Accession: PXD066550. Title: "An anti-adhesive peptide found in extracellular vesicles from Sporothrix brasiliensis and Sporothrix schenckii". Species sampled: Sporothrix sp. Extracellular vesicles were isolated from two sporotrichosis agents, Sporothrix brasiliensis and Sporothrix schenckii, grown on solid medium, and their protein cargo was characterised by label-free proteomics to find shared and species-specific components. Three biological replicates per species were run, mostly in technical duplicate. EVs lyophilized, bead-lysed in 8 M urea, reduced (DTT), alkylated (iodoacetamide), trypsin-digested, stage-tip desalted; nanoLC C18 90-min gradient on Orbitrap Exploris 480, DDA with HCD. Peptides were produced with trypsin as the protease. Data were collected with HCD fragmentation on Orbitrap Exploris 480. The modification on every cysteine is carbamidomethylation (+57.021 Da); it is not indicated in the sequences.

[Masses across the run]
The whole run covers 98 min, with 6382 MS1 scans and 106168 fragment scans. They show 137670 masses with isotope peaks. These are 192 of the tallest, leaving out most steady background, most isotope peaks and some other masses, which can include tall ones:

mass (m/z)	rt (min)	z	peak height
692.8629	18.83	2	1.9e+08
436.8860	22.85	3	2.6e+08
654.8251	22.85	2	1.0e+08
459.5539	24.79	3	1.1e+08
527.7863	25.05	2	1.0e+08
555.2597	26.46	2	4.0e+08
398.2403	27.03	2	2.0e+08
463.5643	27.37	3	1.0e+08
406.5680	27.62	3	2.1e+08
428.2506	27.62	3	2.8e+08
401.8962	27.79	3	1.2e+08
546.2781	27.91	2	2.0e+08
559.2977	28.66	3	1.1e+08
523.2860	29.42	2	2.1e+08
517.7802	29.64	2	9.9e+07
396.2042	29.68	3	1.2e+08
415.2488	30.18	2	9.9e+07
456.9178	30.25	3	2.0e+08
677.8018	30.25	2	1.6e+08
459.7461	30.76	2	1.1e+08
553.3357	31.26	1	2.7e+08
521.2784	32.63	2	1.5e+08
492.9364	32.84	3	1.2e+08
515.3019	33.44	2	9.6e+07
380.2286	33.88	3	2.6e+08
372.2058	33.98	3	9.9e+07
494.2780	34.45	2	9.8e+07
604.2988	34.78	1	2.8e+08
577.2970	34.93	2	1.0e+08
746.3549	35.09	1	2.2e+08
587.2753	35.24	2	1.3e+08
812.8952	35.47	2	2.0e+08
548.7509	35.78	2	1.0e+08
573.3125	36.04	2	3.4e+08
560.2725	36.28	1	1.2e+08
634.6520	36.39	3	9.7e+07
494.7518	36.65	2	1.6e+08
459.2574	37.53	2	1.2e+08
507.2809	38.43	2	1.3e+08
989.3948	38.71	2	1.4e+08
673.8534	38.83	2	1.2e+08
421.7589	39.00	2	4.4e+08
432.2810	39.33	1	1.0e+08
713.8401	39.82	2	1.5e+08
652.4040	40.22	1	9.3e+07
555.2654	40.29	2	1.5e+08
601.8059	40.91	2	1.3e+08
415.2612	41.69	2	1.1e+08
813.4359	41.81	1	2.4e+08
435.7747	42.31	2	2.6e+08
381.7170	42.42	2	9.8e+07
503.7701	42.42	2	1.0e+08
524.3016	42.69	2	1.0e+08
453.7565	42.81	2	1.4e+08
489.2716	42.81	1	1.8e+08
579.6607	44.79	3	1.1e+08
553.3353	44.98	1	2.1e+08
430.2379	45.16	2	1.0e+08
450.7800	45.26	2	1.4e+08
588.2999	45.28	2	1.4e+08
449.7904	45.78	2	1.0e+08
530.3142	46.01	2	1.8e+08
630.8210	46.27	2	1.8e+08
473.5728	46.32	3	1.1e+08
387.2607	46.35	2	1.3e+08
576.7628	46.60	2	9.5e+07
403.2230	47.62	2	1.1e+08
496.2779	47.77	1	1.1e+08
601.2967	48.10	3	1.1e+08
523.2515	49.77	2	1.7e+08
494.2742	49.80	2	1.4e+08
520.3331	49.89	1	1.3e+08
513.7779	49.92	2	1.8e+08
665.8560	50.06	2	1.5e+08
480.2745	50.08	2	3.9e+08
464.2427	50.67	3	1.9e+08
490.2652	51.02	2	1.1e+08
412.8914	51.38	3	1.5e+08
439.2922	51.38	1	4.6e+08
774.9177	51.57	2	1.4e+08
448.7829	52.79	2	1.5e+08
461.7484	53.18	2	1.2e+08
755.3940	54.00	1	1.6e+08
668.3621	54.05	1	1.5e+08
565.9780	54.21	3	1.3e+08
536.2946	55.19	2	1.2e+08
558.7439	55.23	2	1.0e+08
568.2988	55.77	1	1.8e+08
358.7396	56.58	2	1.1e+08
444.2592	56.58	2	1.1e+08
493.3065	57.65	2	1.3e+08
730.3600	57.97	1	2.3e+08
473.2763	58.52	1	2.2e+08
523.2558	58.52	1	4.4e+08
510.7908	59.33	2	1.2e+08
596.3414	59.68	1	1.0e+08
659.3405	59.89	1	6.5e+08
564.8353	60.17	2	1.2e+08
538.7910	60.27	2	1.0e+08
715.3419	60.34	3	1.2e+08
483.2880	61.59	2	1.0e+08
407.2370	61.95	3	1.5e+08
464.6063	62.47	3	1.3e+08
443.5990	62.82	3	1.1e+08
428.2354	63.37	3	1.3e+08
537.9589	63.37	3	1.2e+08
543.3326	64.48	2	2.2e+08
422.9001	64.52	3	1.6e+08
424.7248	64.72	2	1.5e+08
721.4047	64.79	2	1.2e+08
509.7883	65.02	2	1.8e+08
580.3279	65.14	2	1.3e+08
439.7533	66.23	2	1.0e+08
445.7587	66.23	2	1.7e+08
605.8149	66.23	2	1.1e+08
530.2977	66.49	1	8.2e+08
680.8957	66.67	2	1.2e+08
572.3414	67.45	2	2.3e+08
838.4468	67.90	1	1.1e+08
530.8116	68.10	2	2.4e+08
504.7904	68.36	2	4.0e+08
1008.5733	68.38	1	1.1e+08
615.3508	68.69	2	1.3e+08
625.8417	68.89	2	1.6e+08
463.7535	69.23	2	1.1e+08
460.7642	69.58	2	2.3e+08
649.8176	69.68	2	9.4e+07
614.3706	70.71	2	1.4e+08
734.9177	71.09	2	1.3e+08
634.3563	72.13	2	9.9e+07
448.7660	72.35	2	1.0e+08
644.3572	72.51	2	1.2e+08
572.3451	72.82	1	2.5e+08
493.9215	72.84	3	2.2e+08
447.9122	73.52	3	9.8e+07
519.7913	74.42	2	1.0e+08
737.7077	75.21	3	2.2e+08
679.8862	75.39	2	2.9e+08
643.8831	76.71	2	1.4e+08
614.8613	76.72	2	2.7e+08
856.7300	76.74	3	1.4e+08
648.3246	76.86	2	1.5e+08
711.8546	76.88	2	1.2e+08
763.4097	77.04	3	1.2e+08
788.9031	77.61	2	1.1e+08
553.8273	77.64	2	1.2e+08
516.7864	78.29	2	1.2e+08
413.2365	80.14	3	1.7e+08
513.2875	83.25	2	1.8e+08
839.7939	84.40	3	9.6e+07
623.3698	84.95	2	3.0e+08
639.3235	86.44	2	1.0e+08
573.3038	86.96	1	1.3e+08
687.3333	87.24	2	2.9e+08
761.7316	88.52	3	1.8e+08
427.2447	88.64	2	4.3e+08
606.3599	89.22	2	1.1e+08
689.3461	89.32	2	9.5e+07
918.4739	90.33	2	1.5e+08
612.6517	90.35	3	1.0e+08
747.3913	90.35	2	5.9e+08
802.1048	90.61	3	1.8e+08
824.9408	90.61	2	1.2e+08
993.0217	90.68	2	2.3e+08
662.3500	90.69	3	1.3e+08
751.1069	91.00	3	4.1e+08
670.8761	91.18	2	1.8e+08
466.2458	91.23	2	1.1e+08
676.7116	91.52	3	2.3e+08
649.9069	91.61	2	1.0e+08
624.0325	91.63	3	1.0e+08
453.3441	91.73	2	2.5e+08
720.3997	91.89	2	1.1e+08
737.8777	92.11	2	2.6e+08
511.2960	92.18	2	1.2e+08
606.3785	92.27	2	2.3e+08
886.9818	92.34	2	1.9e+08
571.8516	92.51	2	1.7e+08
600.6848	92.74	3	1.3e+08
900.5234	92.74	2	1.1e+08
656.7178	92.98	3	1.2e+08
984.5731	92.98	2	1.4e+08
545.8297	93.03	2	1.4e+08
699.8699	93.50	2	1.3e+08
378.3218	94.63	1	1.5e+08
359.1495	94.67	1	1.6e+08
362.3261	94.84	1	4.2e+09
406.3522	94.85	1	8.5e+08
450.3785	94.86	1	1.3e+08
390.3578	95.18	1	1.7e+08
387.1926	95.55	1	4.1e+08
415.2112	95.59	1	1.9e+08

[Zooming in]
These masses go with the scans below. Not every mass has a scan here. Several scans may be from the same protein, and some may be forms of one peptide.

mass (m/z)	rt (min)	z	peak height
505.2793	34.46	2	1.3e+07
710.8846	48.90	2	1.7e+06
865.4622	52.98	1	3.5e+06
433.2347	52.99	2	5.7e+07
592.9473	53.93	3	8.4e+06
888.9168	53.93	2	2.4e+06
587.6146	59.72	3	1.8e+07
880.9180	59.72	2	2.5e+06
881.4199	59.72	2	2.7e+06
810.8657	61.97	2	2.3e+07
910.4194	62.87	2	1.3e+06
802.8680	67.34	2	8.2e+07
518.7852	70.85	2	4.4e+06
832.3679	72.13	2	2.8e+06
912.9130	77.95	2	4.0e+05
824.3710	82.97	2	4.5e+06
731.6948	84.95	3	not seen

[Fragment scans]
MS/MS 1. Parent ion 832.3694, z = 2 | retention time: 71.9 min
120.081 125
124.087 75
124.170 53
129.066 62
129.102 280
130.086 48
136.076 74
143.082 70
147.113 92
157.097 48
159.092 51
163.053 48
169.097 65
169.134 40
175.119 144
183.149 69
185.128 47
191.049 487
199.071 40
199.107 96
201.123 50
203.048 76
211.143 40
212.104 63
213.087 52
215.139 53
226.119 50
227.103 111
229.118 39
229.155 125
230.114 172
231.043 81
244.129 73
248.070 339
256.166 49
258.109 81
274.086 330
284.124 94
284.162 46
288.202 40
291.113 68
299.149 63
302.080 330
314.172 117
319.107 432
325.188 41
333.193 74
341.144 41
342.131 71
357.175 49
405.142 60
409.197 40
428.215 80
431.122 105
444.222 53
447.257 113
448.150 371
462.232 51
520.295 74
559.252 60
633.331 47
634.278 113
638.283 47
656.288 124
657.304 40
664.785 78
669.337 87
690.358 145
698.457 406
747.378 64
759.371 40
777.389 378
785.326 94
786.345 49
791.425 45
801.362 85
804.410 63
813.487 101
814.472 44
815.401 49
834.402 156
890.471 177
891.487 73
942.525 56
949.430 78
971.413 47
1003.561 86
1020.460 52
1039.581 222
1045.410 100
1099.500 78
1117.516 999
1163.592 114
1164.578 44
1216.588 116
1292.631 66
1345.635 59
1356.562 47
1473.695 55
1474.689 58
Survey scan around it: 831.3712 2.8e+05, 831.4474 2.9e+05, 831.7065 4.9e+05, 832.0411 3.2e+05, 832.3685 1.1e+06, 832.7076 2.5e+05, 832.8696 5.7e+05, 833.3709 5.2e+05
Interpreted peaks:
- 1117.516: y10
- 191.049: b1
- 319.107: b3
- 448.150: b4
- 248.070: b2
- 129.102: y1-H2O
- 834.402: y7
- 1216.588: y11
- 634.278: y5
- 284.124: int. PAD
- 147.113: y1
- 258.109: int. GAE
- 949.430: y8
- 1099.500: y10-H2O
- 333.193: y2
- 291.113: a3
- 747.378: y6
- 559.252: y10++
- 1345.635: y12
- 1474.689: y14 isotope
- 1473.695: y14
- 444.222: y3-H2O
- 1020.460: y9
- 159.092: Imm-W
- 462.232: y3
- 357.175: int. GAEV
- 163.053: a1
- 130.086: y1-NH3
- 409.197: y7-NH3++
Candidate sequences:
1. (+43.01)-M(+15.99)GAEVPADSLGDEWK - 90%
From: 40S ribosomal protein S6 (RPS6, A0ABP0B6W6, Sporothrix eucalyptigena)

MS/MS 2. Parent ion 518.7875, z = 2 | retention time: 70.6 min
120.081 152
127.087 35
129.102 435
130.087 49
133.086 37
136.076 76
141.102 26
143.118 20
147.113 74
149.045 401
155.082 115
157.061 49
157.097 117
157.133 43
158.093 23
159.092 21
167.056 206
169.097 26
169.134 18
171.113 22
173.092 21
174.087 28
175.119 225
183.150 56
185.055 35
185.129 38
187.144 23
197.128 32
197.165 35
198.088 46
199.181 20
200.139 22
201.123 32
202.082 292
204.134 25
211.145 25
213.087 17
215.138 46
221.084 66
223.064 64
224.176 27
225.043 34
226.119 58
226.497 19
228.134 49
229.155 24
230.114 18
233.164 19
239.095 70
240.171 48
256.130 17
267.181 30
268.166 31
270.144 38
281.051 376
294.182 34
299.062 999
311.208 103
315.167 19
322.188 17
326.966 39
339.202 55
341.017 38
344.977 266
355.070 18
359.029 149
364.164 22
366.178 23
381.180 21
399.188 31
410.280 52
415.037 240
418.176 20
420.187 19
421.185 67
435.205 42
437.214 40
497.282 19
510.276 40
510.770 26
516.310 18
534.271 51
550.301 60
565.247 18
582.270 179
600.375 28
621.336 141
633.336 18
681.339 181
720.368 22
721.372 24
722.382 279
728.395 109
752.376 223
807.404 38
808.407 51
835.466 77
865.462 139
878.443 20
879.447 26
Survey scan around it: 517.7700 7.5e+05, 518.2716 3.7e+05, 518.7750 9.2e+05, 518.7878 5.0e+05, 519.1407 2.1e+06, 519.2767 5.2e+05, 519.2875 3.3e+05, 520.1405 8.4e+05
Interpreted peaks:
- 175.119: y1
- 752.376: y6
- 681.339: y5
- 582.270: y4
- 120.081: Imm-F
- 865.462: y7
- 339.202: b3-NH3
- 435.205: y3
- 510.276: prec-NH3++
- 268.166: b2-NH3
- 267.181: b2-H2O
- 158.093: y1-NH3
- 418.176: y3-NH3
- 565.247: y4-NH3
Candidate sequences:
1. (+43.01)-KLAVFMER - 85%
From: 40S ribosomal protein S6 (RPS6, A0ABP0B6W6, Sporothrix eucalyptigena)

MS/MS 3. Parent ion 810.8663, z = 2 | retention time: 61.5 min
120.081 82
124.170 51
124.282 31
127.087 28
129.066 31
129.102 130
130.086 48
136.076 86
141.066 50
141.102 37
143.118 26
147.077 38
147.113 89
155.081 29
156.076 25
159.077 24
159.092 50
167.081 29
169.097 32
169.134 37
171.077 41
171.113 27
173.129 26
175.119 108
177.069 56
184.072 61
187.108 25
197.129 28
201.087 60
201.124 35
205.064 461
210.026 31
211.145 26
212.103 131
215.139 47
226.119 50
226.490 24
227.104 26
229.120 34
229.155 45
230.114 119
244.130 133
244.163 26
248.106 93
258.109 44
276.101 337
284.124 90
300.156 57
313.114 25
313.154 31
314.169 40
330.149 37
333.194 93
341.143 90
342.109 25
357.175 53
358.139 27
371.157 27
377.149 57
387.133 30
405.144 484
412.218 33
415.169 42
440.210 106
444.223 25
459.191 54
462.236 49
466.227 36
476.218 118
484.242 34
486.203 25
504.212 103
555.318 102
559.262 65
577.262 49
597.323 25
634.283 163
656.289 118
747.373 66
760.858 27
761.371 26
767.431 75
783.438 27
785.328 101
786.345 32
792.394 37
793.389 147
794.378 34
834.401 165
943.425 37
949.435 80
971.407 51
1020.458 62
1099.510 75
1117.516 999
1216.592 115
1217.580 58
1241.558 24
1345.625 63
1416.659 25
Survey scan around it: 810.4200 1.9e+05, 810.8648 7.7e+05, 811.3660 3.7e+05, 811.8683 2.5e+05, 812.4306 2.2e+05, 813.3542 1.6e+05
Compared with scan 1, this peptide measures about 43.01 Da lighter. Shared peaks include scan 1's y6, y7, y8, y9, y10, y10++, y11 and y12. Moved by the same mass: that scan's b2 to 205.064, b3 to 276.101, b4 to 405.144.
Interpreted peaks:
- 1117.516: y10
- 405.144: b4
- 205.064: b2
- 276.101: b3
- 834.401: y7
- 634.283: y5
- 212.103: b3-CH4SO
- 129.102: y1-H2O
- 476.218: a5
- 1216.592: y11
- 504.212: b5
- 333.194: y2
- 248.106: a3
- 284.124: int. PAD
- 341.143: b4-CH4SO
- 147.113: y1
- 949.435: y8
- 1099.510: y10-H2O
- 747.373: y6
- 559.262: y10++
- 1345.625: y12
- 1020.458: y9
- 201.087: int. AE
- 377.149: a4
- 300.156: int. AEV
- 177.069: a2
- 357.175: int. GAEV
- 141.066: b2-CH4SO
- 159.092: Imm-W
- 462.236: y3
- 577.262: y4
- 130.086: y1-NH3
- 258.109: int. GAE
- 141.102: int. PA-CO
- 169.134: int. VP-CO
- 201.124: int. SL
- 484.242: int. PADSL
- 229.120: int. EV
- 169.097: int. PA
- 129.066: int. GA
- 387.133: b4-H2O
- 197.129: int. VP
- 171.113: int. LG
- 371.157: int. PADS
- 173.129: int. SL-CO
- 143.118: int. LG-CO
- 1416.659: y13
- 444.223: y3-H2O
- 486.203: b5-H2O
Candidate sequences:
1. M(+15.99)GAEVPADSLGDEWK - 99%
From: 40S ribosomal protein S6 (RPS6, A0ABP0B6W6, Sporothrix eucalyptigena)

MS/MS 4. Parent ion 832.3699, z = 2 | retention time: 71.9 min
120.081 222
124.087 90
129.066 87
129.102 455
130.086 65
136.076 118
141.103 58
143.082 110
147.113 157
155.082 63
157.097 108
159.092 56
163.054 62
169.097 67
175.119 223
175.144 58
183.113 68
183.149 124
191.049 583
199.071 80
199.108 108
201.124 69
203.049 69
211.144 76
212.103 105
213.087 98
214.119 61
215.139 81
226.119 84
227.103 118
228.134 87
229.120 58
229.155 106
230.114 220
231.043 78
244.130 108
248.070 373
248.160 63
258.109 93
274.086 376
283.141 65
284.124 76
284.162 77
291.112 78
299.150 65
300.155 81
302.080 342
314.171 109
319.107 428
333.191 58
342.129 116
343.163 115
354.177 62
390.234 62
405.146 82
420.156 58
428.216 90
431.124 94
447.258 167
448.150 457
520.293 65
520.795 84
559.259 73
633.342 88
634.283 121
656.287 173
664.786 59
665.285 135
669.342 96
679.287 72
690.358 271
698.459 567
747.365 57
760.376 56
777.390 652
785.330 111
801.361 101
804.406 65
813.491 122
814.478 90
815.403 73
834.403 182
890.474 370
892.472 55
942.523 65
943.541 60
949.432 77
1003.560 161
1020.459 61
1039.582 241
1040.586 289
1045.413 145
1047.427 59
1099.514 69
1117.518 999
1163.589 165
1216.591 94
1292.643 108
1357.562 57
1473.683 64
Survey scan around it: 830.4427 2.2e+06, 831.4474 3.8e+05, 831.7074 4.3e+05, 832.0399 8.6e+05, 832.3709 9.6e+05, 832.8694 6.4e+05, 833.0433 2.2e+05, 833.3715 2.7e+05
Same precursor as scan 1 and at about the same time. Recurring here: that scan's y6, y7, y8, y9, y10, y10++, y11 and y14.
Interpreted peaks:
- 1117.518: y10
- 191.049: b1
- 448.150: b4
- 129.102: y1-H2O
- 319.107: b3
- 248.070: b2
- 834.403: y7
- 147.113: y1
- 634.283: y5
- 1216.591: y11
- 258.109: int. GAE
- 300.155: int. AEV
- 291.112: a3
- 949.432: y8
- 284.124: int. PAD
- 559.259: y10++
- 1099.514: y10-H2O
- 130.086: y1-NH3
- 1473.683: y14
- 163.054: a1
- 1020.459: y9
- 333.191: y2
- 420.156: a4
- 747.365: y6
- 159.092: Imm-W
Candidate sequences:
1. (+43.01)-M(+15.99)GAEVPADSLGDEWK - 90%
From: 40S ribosomal protein S6 (RPS6, A0ABP0B6W6, Sporothrix eucalyptigena)

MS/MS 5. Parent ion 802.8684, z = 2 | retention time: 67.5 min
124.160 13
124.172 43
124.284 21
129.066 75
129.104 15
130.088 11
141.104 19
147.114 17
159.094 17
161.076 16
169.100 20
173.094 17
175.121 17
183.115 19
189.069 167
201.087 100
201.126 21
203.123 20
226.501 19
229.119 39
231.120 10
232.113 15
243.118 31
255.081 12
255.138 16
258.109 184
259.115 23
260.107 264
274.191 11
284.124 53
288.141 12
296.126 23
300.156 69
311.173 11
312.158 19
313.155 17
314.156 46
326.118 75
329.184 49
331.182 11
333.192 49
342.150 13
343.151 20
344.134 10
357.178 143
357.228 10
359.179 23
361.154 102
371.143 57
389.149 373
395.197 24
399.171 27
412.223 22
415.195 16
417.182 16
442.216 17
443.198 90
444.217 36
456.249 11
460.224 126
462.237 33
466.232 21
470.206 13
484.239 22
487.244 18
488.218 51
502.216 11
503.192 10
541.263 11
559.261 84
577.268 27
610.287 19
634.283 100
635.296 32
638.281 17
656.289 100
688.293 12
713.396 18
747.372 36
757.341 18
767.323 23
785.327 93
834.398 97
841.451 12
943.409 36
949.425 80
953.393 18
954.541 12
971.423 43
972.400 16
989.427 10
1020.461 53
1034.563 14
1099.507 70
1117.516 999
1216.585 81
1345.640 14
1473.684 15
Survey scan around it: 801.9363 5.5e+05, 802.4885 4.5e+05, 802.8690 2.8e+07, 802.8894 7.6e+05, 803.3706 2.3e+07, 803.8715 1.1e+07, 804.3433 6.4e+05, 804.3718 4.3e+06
Against scan 3, this peptide measures about 16.00 Da lighter. Shared peaks include scan 3's y6, y7, y8, y9, y10, y10++, y11 and y12. Shifted by that mass: that scan's b2 to 189.069, b3 to 260.107, b4 to 389.149, b5 to 488.218.
Interpreted peaks:
- 1117.516: y10
- 389.149: b4
- 260.107: b3
- 258.109: int. GAE
- 189.069: b2
- 357.178: int. GAEV
- 460.224: a5
- 361.154: a4
- 201.087: int. AE
- 634.283: y5
- 834.398: y7
- 559.261: y10++
- 1216.585: y11
- 949.425: y8
- 129.066: int. GA
- 1099.507: y10-H2O
- 300.156: int. AEV
- 371.143: b4-H2O
- 284.124: int. PAD
- 1020.461: y9
- 488.218: b5
- 333.192: y2
- 229.119: int. EV
- 747.372: y6
- 462.237: y3
- 577.268: y4
- 484.239: int. PADSL
- 147.114: y1
- 159.094: Imm-W
- 161.076: a2
- 129.104: y1-H2O
- 232.113: a3
- 1473.684: y14
- 1345.640: y12
- 470.206: b5-H2O
- 502.216: y9-NH3++
- 130.088: y1-NH3
- 541.263: int. PADSLG
Candidate sequences:
1. MGAEVPADSLGDEWK - 99%
From: 40S ribosomal protein S6 (RPS6, A0ABP0B6W6, Sporothrix eucalyptigena)

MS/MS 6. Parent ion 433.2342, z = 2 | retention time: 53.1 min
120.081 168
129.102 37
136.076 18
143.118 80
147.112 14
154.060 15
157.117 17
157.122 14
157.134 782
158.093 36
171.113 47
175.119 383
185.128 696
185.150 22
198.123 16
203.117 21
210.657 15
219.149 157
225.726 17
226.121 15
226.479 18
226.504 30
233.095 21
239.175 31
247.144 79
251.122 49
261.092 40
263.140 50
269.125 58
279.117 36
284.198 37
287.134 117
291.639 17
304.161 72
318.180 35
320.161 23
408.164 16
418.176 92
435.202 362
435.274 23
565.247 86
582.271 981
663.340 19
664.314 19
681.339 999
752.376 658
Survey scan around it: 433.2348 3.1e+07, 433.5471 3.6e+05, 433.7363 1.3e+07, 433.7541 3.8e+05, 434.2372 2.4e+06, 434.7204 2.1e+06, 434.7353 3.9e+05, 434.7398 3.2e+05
Compared with scan 2, the neutral mass is about 171.11 Da lighter. Shared peaks include that scan's y1, y3, y4, y5 and y6.
Interpreted peaks:
- 681.339: y5
- 582.271: y4
- 157.134: a2
- 185.128: b2
- 752.376: y6
- 175.119: y1
- 435.202: y3
- 120.081: Imm-F
- 219.149: int. VF-CO
- 287.134: y2-NH3
- 418.176: y3-NH3
- 565.247: y4-NH3
- 143.118: int. AV-CO
- 247.144: int. VF
- 304.161: y2
- 251.122: int. FM-CO
- 171.113: int. AV
- 261.092: int. ME
- 284.198: b3
- 158.093: y1-NH3
- 279.117: int. FM
- 318.180: int. AVF
- 233.095: int. ME-CO
- 664.314: y5-NH3
- 291.639: y4++
Candidate sequences:
1. LAVFMER - 95%
From: 40S ribosomal protein S6 (RPS6, A0ABP0B6W6, Sporothrix eucalyptigena)

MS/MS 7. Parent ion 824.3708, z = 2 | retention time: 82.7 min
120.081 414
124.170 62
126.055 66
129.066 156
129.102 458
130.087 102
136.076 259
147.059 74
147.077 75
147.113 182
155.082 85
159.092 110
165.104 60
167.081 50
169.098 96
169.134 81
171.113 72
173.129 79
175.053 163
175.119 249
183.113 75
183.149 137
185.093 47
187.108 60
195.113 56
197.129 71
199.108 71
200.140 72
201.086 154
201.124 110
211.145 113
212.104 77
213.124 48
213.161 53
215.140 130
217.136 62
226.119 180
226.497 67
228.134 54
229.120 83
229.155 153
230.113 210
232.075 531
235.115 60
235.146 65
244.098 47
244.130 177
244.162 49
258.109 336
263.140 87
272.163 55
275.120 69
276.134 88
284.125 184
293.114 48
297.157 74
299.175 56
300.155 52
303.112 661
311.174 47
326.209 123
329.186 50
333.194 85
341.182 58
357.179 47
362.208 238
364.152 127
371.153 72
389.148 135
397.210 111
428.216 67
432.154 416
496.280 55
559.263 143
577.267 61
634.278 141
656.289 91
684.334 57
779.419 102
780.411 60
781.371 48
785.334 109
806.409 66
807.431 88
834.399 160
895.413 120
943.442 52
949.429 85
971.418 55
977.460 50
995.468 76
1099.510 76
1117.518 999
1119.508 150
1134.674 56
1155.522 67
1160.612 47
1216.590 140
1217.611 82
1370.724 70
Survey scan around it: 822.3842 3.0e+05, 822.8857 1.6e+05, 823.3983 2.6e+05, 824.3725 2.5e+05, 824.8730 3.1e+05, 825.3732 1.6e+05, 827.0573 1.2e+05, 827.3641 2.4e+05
Against scan 1, this peptide measures about 16.00 Da lighter. Shared peaks include scan 1's y1, y2, y5, y7, y8, y10, y10++ and y11. Shifted by that mass: that scan's b1 to 175.053, b2 to 232.075, b3 to 303.112, b4 to 432.154.
Interpreted peaks:
- 1117.518: y10
- 303.112: b3
- 232.075: b2
- 129.102: y1-H2O
- 432.154: b4
- 258.109: int. GAE
- 284.125: int. PAD
- 147.113: y1
- 175.053: b1
- 834.399: y7
- 559.263: y10++
- 634.278: y5
- 1216.590: y11
- 397.210: int. AEVP
- 159.092: Imm-W
- 130.087: y1-NH3
- 949.429: y8
- 333.194: y2
- 1099.510: y10-H2O
- 147.059: a1
- 275.120: a3
- 577.267: y4
- 300.155: int. AEV
- 357.179: int. GAEV
Candidate sequences:
1. (+43.01)-MGAEVPADSLGDEWK - 90%
From: 40S ribosomal protein S6 (RPS6, A0ABP0B6W6, Sporothrix eucalyptigena)

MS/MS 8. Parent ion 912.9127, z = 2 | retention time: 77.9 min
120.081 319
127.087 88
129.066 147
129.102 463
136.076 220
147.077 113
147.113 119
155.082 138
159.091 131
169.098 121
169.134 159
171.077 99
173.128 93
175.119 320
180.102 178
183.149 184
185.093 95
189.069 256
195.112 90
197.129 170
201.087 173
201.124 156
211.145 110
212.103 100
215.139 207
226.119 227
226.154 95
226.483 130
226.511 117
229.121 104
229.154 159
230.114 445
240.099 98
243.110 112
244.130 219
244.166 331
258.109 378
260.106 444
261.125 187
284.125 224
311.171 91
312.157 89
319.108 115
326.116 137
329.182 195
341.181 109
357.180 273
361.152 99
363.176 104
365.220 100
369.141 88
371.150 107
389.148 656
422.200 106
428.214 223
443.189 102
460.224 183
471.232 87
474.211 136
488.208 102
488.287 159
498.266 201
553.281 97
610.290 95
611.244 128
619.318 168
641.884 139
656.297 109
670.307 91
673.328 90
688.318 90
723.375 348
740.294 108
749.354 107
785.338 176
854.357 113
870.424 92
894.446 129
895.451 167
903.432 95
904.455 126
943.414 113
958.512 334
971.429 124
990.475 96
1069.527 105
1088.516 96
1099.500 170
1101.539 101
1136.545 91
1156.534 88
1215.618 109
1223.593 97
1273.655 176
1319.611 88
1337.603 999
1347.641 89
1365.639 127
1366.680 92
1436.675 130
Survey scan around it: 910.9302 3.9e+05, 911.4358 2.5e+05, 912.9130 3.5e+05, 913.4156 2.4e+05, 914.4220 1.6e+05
Against scan 5, this peptide measures about 220.09 Da heavier. The peaks in common include that scan's b2, b3, b4 and b5. Shifted by that mass: that scan's y2 to 553.281 (y4 here), y5 to 854.357 (y7 here), y10 to 1337.603 (y12 here), y11 to 1436.675 (y13 here).
Interpreted peaks:
- 1337.603: y12
- 389.148: b4
- 260.106: b3
- 258.109: int. GAE
- 189.069: b2
- 284.125: int. PAD
- 136.076: Imm-Y
- 460.224: a5
- 785.338: b15-NH3++
- 159.091: Imm-W
- 1436.675: y13
- 854.357: y7
- 656.297: b7
- 488.208: b5
- 361.152: a4
- 240.099: int. GAE-H2O
- 553.281: y4
- 1319.611: y12-H2O
Candidate sequences:
1. MGAEVPADSLGDEWKGY - 75%
From: 40S ribosomal protein S6 (RPS6, A0ABP0B6W6, Sporothrix eucalyptigena), if the peptide is right

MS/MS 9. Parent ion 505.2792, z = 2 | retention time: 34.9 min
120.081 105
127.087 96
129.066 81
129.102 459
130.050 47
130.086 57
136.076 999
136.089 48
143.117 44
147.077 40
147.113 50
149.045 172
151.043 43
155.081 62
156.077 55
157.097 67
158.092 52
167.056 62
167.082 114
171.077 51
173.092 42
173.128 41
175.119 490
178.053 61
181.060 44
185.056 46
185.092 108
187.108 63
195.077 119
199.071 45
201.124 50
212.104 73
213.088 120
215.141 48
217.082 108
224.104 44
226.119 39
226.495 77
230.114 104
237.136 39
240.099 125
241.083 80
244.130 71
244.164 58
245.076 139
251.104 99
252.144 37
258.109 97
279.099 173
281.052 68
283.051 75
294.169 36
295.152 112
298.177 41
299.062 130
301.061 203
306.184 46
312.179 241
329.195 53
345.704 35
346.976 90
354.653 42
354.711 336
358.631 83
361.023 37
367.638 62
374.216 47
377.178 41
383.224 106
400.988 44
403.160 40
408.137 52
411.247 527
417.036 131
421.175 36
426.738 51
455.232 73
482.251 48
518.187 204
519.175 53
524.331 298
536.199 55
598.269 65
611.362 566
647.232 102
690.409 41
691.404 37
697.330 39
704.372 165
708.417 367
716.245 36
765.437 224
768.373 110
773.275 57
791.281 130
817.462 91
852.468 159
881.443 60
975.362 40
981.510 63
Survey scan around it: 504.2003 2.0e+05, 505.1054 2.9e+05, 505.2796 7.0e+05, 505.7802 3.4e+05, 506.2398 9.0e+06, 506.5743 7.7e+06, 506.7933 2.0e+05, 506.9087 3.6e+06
Interpreted peaks:
- 175.119: y1
- 704.372: y6-CH4SO
- 768.373: y6
- 120.081: Imm-F
- 817.462: y7-CH4SO
- 598.269: y4
- 881.443: y7
- 158.092: y1-NH3
- 697.330: y5
Candidate sequences:
1. KLAVFM(+15.99)ER - 85%
From: 40S ribosomal protein S6 (RPS6, A0ABP0B6W6, Sporothrix eucalyptigena)
Probable second peptide in the scan: QEYDESGPSIVHR, 3+, precursor 506.24. Ions: b2 258.109, y2 312.179, y3 411.247, b3 421.175, y4 524.331, b4 536.199, y5 611.362, y6 708.417, y7 765.437, y8 852.468, y9 981.510

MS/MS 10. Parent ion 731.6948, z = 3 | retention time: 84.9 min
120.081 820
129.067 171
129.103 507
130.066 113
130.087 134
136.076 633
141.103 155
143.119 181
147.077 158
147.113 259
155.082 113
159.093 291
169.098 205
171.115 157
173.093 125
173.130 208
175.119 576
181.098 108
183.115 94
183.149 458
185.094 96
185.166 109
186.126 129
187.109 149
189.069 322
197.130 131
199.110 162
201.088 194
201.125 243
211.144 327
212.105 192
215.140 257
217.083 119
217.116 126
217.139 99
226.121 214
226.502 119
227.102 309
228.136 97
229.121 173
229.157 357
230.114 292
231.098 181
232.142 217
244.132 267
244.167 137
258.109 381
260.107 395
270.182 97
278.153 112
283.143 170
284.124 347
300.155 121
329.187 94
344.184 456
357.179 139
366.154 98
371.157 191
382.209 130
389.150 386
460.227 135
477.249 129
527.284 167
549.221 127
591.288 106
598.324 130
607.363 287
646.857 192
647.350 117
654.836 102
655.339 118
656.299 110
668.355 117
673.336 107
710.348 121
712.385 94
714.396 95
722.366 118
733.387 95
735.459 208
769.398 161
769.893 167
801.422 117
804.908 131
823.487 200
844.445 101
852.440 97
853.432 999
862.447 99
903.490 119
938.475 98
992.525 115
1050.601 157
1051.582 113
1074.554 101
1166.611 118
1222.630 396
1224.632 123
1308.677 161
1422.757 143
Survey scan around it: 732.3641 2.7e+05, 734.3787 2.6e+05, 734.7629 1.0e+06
Relative to scan 5, this peptide measures about 588.34 Da heavier. Recurring here: scan 5's b2, b3 and b4. Shifted by that mass, divided by the ion's charge: that scan's y1 to 735.459 (y6 here), y5 to 1222.630 (y10 here), y7 to 1422.757 (y12 here), y10++ to 853.432 (y15++ here).
Interpreted peaks:
- 853.432: y15++
- 136.076: Imm-Y
- 175.119: y1
- 1222.630: y10
- 260.107: b3
- 389.150: b4
- 258.109: int. GAE
- 284.124: int. PAD
- 189.069: b2
- 159.093: Imm-W
- 607.363: y5
- 735.459: y6
- 371.157: int. PADS
- 769.398: y13++
- 1422.757: y12
- 357.179: int. GAEV
- 804.908: y14++
- 300.155: int. AEV
- 668.355: y11++
- 656.299: b7
Candidate sequences:
1. MGAEVPADSLGDEWKGYIVR - 99%
From: 40S ribosomal protein S6 (RPS6, A0ABP0B6W6, Sporothrix eucalyptigena)

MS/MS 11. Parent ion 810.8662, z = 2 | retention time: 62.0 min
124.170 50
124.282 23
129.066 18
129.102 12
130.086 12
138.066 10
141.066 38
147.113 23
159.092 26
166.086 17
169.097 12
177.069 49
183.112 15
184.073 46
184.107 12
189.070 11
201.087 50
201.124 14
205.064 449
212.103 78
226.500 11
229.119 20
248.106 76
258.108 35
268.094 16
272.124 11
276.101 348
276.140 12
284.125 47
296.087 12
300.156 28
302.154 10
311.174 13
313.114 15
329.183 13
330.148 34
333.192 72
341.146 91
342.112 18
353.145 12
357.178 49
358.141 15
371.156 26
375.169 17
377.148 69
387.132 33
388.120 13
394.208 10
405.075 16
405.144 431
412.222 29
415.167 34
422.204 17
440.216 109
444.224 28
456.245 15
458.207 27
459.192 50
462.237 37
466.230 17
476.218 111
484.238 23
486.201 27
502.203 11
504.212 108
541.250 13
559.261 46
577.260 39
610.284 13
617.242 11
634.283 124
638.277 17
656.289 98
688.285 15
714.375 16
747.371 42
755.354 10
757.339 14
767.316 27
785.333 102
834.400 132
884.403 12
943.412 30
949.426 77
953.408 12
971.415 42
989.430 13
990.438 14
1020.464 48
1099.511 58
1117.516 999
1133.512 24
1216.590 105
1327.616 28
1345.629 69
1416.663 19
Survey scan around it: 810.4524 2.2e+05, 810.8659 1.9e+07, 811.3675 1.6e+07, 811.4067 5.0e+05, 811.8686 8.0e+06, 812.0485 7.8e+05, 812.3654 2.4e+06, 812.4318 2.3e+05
Same precursor as scan 3. The peaks in common include that scan's y7, y8, y9, y10, y10++, y11, y12 and y13.
Interpreted peaks:
- 1117.516: y10
- 205.064: b2
- 405.144: b4
- 276.101: b3
- 834.400: y7
- 634.283: y5
- 476.218: a5
- 440.216: b5-CH4SO
- 504.212: b5
- 1216.590: y11
- 341.146: b4-CH4SO
- 212.103: b3-CH4SO
- 949.426: y8
- 248.106: a3
- 333.192: y2
- 1345.629: y12
- 377.148: a4
- 1099.511: y10-H2O
- 201.087: int. AE
- 177.069: a2
- 357.178: int. GAEV
- 1020.464: y9
- 284.125: int. PAD
- 559.261: y10++
- 747.371: y6
- 577.260: y4
- 141.066: b2-CH4SO
- 462.237: y3
- 258.108: int. GAE
- 387.132: b4-H2O
- 300.156: int. AEV
- 444.224: y3-H2O
- 1327.616: y12-H2O
- 486.201: b5-H2O
- 159.092: Imm-W
- 371.156: int. PADS
- 147.113: y1
- 484.238: int. PADSL
- 229.119: int. EV
- 1416.663: y13
- 129.066: int. GA
- 183.112: int. SL-H2O
- 201.124: int. SL
- 129.102: y1-H2O
- 169.097: int. PA
- 130.086: y1-NH3
Candidate sequences:
1. M(+15.99)GAEVPADSLGDEWK - 99%
From: 40S ribosomal protein S6 (RPS6, A0ABP0B6W6, Sporothrix eucalyptigena)

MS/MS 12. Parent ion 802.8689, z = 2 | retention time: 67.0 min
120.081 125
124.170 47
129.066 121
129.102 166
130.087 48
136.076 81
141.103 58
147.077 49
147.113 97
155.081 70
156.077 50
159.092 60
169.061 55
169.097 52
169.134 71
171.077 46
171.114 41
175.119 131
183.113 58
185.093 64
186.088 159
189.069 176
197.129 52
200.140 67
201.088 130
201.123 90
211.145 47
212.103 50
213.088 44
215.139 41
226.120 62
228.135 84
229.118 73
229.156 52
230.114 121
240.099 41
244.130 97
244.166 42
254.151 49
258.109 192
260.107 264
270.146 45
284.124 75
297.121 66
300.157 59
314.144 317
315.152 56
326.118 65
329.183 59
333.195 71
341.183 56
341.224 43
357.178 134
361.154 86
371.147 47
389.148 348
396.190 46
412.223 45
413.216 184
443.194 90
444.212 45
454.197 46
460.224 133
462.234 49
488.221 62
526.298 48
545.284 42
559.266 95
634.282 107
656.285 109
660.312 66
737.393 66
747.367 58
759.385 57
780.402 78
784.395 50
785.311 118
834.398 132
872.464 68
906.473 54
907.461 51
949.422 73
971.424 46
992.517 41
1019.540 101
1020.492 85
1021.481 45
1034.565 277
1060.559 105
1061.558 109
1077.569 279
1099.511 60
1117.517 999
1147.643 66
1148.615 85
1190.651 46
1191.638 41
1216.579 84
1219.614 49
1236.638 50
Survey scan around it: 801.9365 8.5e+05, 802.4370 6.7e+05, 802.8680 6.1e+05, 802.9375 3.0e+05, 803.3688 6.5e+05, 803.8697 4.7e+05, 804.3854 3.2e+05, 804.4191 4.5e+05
Same precursor as scan 5. Recurring here: scan 5's y3, y5, y6, y7, y8, y10, y10++ and y11.
Interpreted peaks:
- 1117.517: y10
- 389.148: b4
- 260.107: b3
- 258.109: int. GAE
- 189.069: b2
- 129.102: y1-H2O
- 357.178: int. GAEV
- 460.224: a5
- 834.398: y7
- 634.282: y5
- 147.113: y1
- 559.266: y10++
- 361.154: a4
- 1216.579: y11
- 284.124: int. PAD
- 949.422: y8
- 333.195: y2
- 488.221: b5
- 1099.511: y10-H2O
- 159.092: Imm-W
- 300.157: int. AEV
- 747.367: y6
- 462.234: y3
- 130.087: y1-NH3
- 240.099: int. GAE-H2O
Candidate sequences:
1. MGAEVPADSLGDEWK - 99%
From: 40S ribosomal protein S6 (RPS6, A0ABP0B6W6, Sporothrix eucalyptigena)

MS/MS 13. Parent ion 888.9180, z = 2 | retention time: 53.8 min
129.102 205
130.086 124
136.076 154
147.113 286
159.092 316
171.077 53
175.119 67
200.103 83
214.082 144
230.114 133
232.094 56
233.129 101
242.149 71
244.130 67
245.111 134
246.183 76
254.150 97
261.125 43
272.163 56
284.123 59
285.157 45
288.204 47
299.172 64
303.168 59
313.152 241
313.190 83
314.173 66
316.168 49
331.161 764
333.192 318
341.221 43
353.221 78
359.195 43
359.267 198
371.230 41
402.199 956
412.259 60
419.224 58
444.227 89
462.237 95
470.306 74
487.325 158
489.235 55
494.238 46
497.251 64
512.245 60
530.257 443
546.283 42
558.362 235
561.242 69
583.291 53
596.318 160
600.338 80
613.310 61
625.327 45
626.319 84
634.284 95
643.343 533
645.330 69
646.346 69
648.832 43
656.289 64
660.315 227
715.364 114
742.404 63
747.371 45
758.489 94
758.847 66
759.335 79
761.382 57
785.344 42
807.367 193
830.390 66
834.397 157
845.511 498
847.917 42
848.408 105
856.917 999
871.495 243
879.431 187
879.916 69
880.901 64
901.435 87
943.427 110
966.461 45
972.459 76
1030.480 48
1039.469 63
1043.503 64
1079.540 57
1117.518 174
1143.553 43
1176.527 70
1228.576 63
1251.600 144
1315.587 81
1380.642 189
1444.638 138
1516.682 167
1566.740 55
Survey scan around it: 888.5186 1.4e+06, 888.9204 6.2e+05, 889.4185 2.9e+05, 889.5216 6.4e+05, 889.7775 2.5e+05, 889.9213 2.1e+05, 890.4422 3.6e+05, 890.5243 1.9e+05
Relative to scan 3, the neutral mass is about 156.10 Da heavier. Shared peaks include that scan's y1, y2, y3, y5, y6, y7 and y10. Moved by the same mass: that scan's b4 to 561.242 (b5 here), b5 to 660.315 (b6 here).
Interpreted peaks:
- 856.917: prec-CH4SO++
- 333.192: y2
- 159.092: Imm-W
- 147.113: y1
- 660.315: b6
- 129.102: y1-H2O
- 1380.642: b14-CH4SO
- 879.431: b9-CH4SO
- 1117.518: y10
- 596.318: b6-CH4SO
- 834.397: y7
- 1251.600: b13-CH4SO
- 1444.638: b14
- 130.086: y1-NH3
- 943.427: b9
- 634.284: y5
- 462.237: y3
- 444.227: y3-H2O
- 1315.587: b13
- 879.916: prec-H2O++
- 561.242: b5
- 316.168: y2-NH3
- 1030.480: b10
- 747.371: y6
- 966.461: b10-CH4SO
- 1143.553: b11
Candidate sequences:
1. RM(+15.99)GAEVPADSLGDEWK - 99%
From: 40S ribosomal protein S6 (RPS6, A0ABP0B6W6, Sporothrix eucalyptigena)

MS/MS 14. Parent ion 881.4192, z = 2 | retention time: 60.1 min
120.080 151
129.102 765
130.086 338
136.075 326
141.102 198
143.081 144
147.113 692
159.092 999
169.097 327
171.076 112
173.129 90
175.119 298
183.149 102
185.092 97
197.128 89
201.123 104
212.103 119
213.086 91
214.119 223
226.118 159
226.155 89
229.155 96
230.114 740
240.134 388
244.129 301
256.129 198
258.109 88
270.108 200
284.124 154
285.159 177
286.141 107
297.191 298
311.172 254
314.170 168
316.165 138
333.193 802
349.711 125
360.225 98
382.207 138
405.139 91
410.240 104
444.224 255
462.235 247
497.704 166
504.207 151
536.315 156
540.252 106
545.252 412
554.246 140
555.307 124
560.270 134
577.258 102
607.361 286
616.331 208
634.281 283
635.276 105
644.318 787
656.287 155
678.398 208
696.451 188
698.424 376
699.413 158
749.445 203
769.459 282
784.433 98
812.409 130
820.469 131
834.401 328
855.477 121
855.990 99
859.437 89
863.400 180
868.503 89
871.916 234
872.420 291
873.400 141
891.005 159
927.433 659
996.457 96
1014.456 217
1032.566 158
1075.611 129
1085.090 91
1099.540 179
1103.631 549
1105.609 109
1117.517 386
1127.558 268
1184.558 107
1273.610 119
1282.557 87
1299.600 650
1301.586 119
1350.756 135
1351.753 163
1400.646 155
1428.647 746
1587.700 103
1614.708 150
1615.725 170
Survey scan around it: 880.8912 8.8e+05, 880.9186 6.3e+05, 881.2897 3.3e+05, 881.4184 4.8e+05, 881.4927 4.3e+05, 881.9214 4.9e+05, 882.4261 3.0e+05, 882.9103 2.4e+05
Interpreted peaks:
- 159.092: Imm-W
- 333.193: y2
- 644.318: b6
- 129.102: y1-H2O
- 1428.647: b14
- 147.113: y1
- 927.433: b9
- 1299.600: b13
- 545.252: b5
- 1117.517: y10
- 130.086: y1-NH3
- 834.401: y7
- 169.097: int. PA
- 872.420: prec-NH3++
- 634.281: y5
- 1127.558: b11
- 444.224: y3-H2O
- 462.235: y3
- 871.916: prec-H2O++
- 1014.456: b10
- 141.102: int. PA-CO
- 1400.646: a14
- 284.124: int. PAD
- 1614.708: b15
- 316.165: y2-NH3
- 812.409: b8
- 286.141: int. LGD
- 1184.558: b12
- 201.123: int. SL
- 1587.700: y15-NH3
- 577.258: y4
- 996.457: b10-H2O
- 173.129: int. SL-CO
- 197.128: int. VP
- 258.109: int. GAE
- 1282.557: b13-NH3
Candidate sequences:
1. RMGAEVPADSLGDEWK at M+1 - 99%
From: 40S ribosomal protein S6 (RPS6, A0ABP0B6W6, Sporothrix eucalyptigena)

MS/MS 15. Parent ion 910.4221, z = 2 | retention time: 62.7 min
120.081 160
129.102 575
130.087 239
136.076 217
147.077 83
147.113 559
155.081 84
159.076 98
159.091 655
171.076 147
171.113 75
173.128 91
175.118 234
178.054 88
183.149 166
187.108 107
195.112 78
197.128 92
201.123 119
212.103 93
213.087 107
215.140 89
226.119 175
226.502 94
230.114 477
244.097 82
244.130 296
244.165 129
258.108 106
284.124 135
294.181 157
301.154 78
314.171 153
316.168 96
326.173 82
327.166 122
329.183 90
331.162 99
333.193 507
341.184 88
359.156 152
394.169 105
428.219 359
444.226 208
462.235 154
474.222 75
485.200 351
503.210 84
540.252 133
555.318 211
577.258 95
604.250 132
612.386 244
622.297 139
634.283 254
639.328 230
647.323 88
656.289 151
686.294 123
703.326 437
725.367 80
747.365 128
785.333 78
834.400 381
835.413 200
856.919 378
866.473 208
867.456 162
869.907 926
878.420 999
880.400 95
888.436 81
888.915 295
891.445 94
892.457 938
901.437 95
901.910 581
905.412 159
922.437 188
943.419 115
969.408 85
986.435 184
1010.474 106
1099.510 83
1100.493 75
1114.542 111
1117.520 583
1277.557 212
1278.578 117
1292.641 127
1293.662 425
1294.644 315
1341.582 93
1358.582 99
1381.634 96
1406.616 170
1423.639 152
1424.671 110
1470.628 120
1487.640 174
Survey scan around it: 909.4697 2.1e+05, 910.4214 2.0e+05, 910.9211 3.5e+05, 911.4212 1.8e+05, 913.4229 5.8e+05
Against scan 13, the neutral mass is about 43.01 Da heavier. The peaks in common include that scan's y1, y2, y3, y5, y6, y7 and y10. Moved by the same mass: scan 13's b5 to 604.250, b6 to 703.326, b9 to 986.435, b13 to 1358.582, b14 to 1487.640.
Interpreted peaks:
- 878.420: prec-CH4SO++
- 159.091: Imm-W
- 1117.520: y10
- 901.910: prec-NH3++
- 129.102: y1-H2O
- 147.113: y1
- 333.193: y2
- 703.326: b6
- 834.400: y7
- 485.200: b9-NH3++
- 634.283: y5
- 130.087: y1-NH3
- 444.226: y3-H2O
- 922.437: b9-CH4SO
- 986.435: b9
- 1487.640: b14
- 462.235: y3
- 1423.639: b14-CH4SO
- 622.297: b12++
- 284.124: int. PAD
- 540.252: b5-CH4SO
- 604.250: b5
- 747.365: y6
- 686.294: b6-NH3
- 1470.628: b14-NH3
- 258.108: int. GAE
- 1358.582: b13
- 316.168: y2-NH3
- 577.258: y4
- 1341.582: b13-NH3
- 969.408: b9-NH3
- 1099.510: y10-H2O
- 326.173: int. EVP
- 1100.493: y10-NH3
Candidate sequences:
1. (+43.01)-RM(+15.99)GAEVPADSLGDEWK - 85%
From: 40S ribosomal protein S6 (RPS6, A0ABP0B6W6, Sporothrix eucalyptigena)

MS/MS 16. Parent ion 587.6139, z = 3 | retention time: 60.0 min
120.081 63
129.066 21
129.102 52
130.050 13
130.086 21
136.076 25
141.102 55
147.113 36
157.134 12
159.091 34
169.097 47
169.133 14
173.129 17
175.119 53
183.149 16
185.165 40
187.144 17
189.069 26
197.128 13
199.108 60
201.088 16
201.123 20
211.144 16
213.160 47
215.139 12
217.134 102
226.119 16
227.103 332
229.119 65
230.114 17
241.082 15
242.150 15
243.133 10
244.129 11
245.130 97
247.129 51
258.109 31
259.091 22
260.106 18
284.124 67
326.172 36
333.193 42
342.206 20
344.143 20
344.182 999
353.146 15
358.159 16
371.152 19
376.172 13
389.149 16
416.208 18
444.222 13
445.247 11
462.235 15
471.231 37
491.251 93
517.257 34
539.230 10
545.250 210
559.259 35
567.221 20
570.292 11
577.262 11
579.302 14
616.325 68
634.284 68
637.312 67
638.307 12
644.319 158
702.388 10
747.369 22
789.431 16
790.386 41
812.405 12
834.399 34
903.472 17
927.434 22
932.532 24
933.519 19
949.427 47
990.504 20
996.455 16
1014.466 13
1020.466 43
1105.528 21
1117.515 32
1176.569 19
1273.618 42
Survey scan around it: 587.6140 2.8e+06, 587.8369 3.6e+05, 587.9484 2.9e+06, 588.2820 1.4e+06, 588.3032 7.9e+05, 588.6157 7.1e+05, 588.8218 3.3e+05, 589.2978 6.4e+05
Compared with scan 13, this peptide measures about 16.00 Da lighter. Shared peaks include that scan's y1, y2, y3, y5, y6, y7 and y10. Shifted by that mass: scan 13's b5 to 545.250, b6 to 644.319, b9 to 927.434, b10 to 1014.466.
Interpreted peaks:
- 545.250: b5
- 644.319: b6
- 616.325: a6
- 634.284: y5
- 284.124: int. PAD
- 129.102: y1-H2O
- 949.427: y8
- 1020.466: y9
- 333.193: y2
- 326.172: int. EVP
- 147.113: y1
- 559.259: y10++
- 159.091: Imm-W
- 834.399: y7
- 517.257: a5
- 1117.515: y10
- 258.109: int. GAE
- 927.434: b9
- 747.369: y6
- 130.086: y1-NH3
- 260.106: int. MGA
- 416.208: b4
- 389.149: int. MGAE
- 996.455: b10-H2O
- 462.235: y3
- 444.222: y3-H2O
- 1014.466: b10
- 812.405: b8
- 577.262: y4
Candidate sequences:
1. RMGAEVPADSLGDEWK - 99%
From: 40S ribosomal protein S6 (RPS6, A0ABP0B6W6, Sporothrix eucalyptigena)

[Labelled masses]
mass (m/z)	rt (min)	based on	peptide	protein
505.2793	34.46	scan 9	KLAVFM(+15.99)ER	RPS6
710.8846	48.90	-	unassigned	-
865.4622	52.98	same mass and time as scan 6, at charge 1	LAVFMER	RPS6
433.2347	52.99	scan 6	LAVFMER	RPS6
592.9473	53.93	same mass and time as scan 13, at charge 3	RM(+15.99)GAEVPADSLGDEWK	RPS6
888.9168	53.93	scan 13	RM(+15.99)GAEVPADSLGDEWK	RPS6
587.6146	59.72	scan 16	RMGAEVPADSLGDEWK	RPS6
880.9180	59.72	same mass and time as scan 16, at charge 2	RMGAEVPADSLGDEWK	RPS6
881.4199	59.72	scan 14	RMGAEVPADSLGDEWK at M+1	RPS6
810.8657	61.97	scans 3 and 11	M(+15.99)GAEVPADSLGDEWK	RPS6
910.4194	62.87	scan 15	(+43.01)-RM(+15.99)GAEVPADSLGDEWK	RPS6
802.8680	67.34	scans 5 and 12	MGAEVPADSLGDEWK	RPS6
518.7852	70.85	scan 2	(+43.01)-KLAVFMER	RPS6
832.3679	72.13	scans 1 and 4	(+43.01)-M(+15.99)GAEVPADSLGDEWK	RPS6
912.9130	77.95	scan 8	MGAEVPADSLGDEWKGY (uncertain)	RPS6, if the peptide is right
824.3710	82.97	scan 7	(+43.01)-MGAEVPADSLGDEWK	RPS6
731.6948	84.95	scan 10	MGAEVPADSLGDEWKGYIVR	RPS6

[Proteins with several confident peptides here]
- Scans 1, 2, 3, 4, 5, 6, 7, 9, 10, 11, 12, 13, 14, 15 and 16: 5 peptides of 40S ribosomal protein S6 (RPS6, A0ABP0B6W6, Sporothrix eucalyptigena). These scans cover residues 23-51 of its 238 residues. Scan 8 may belong here too.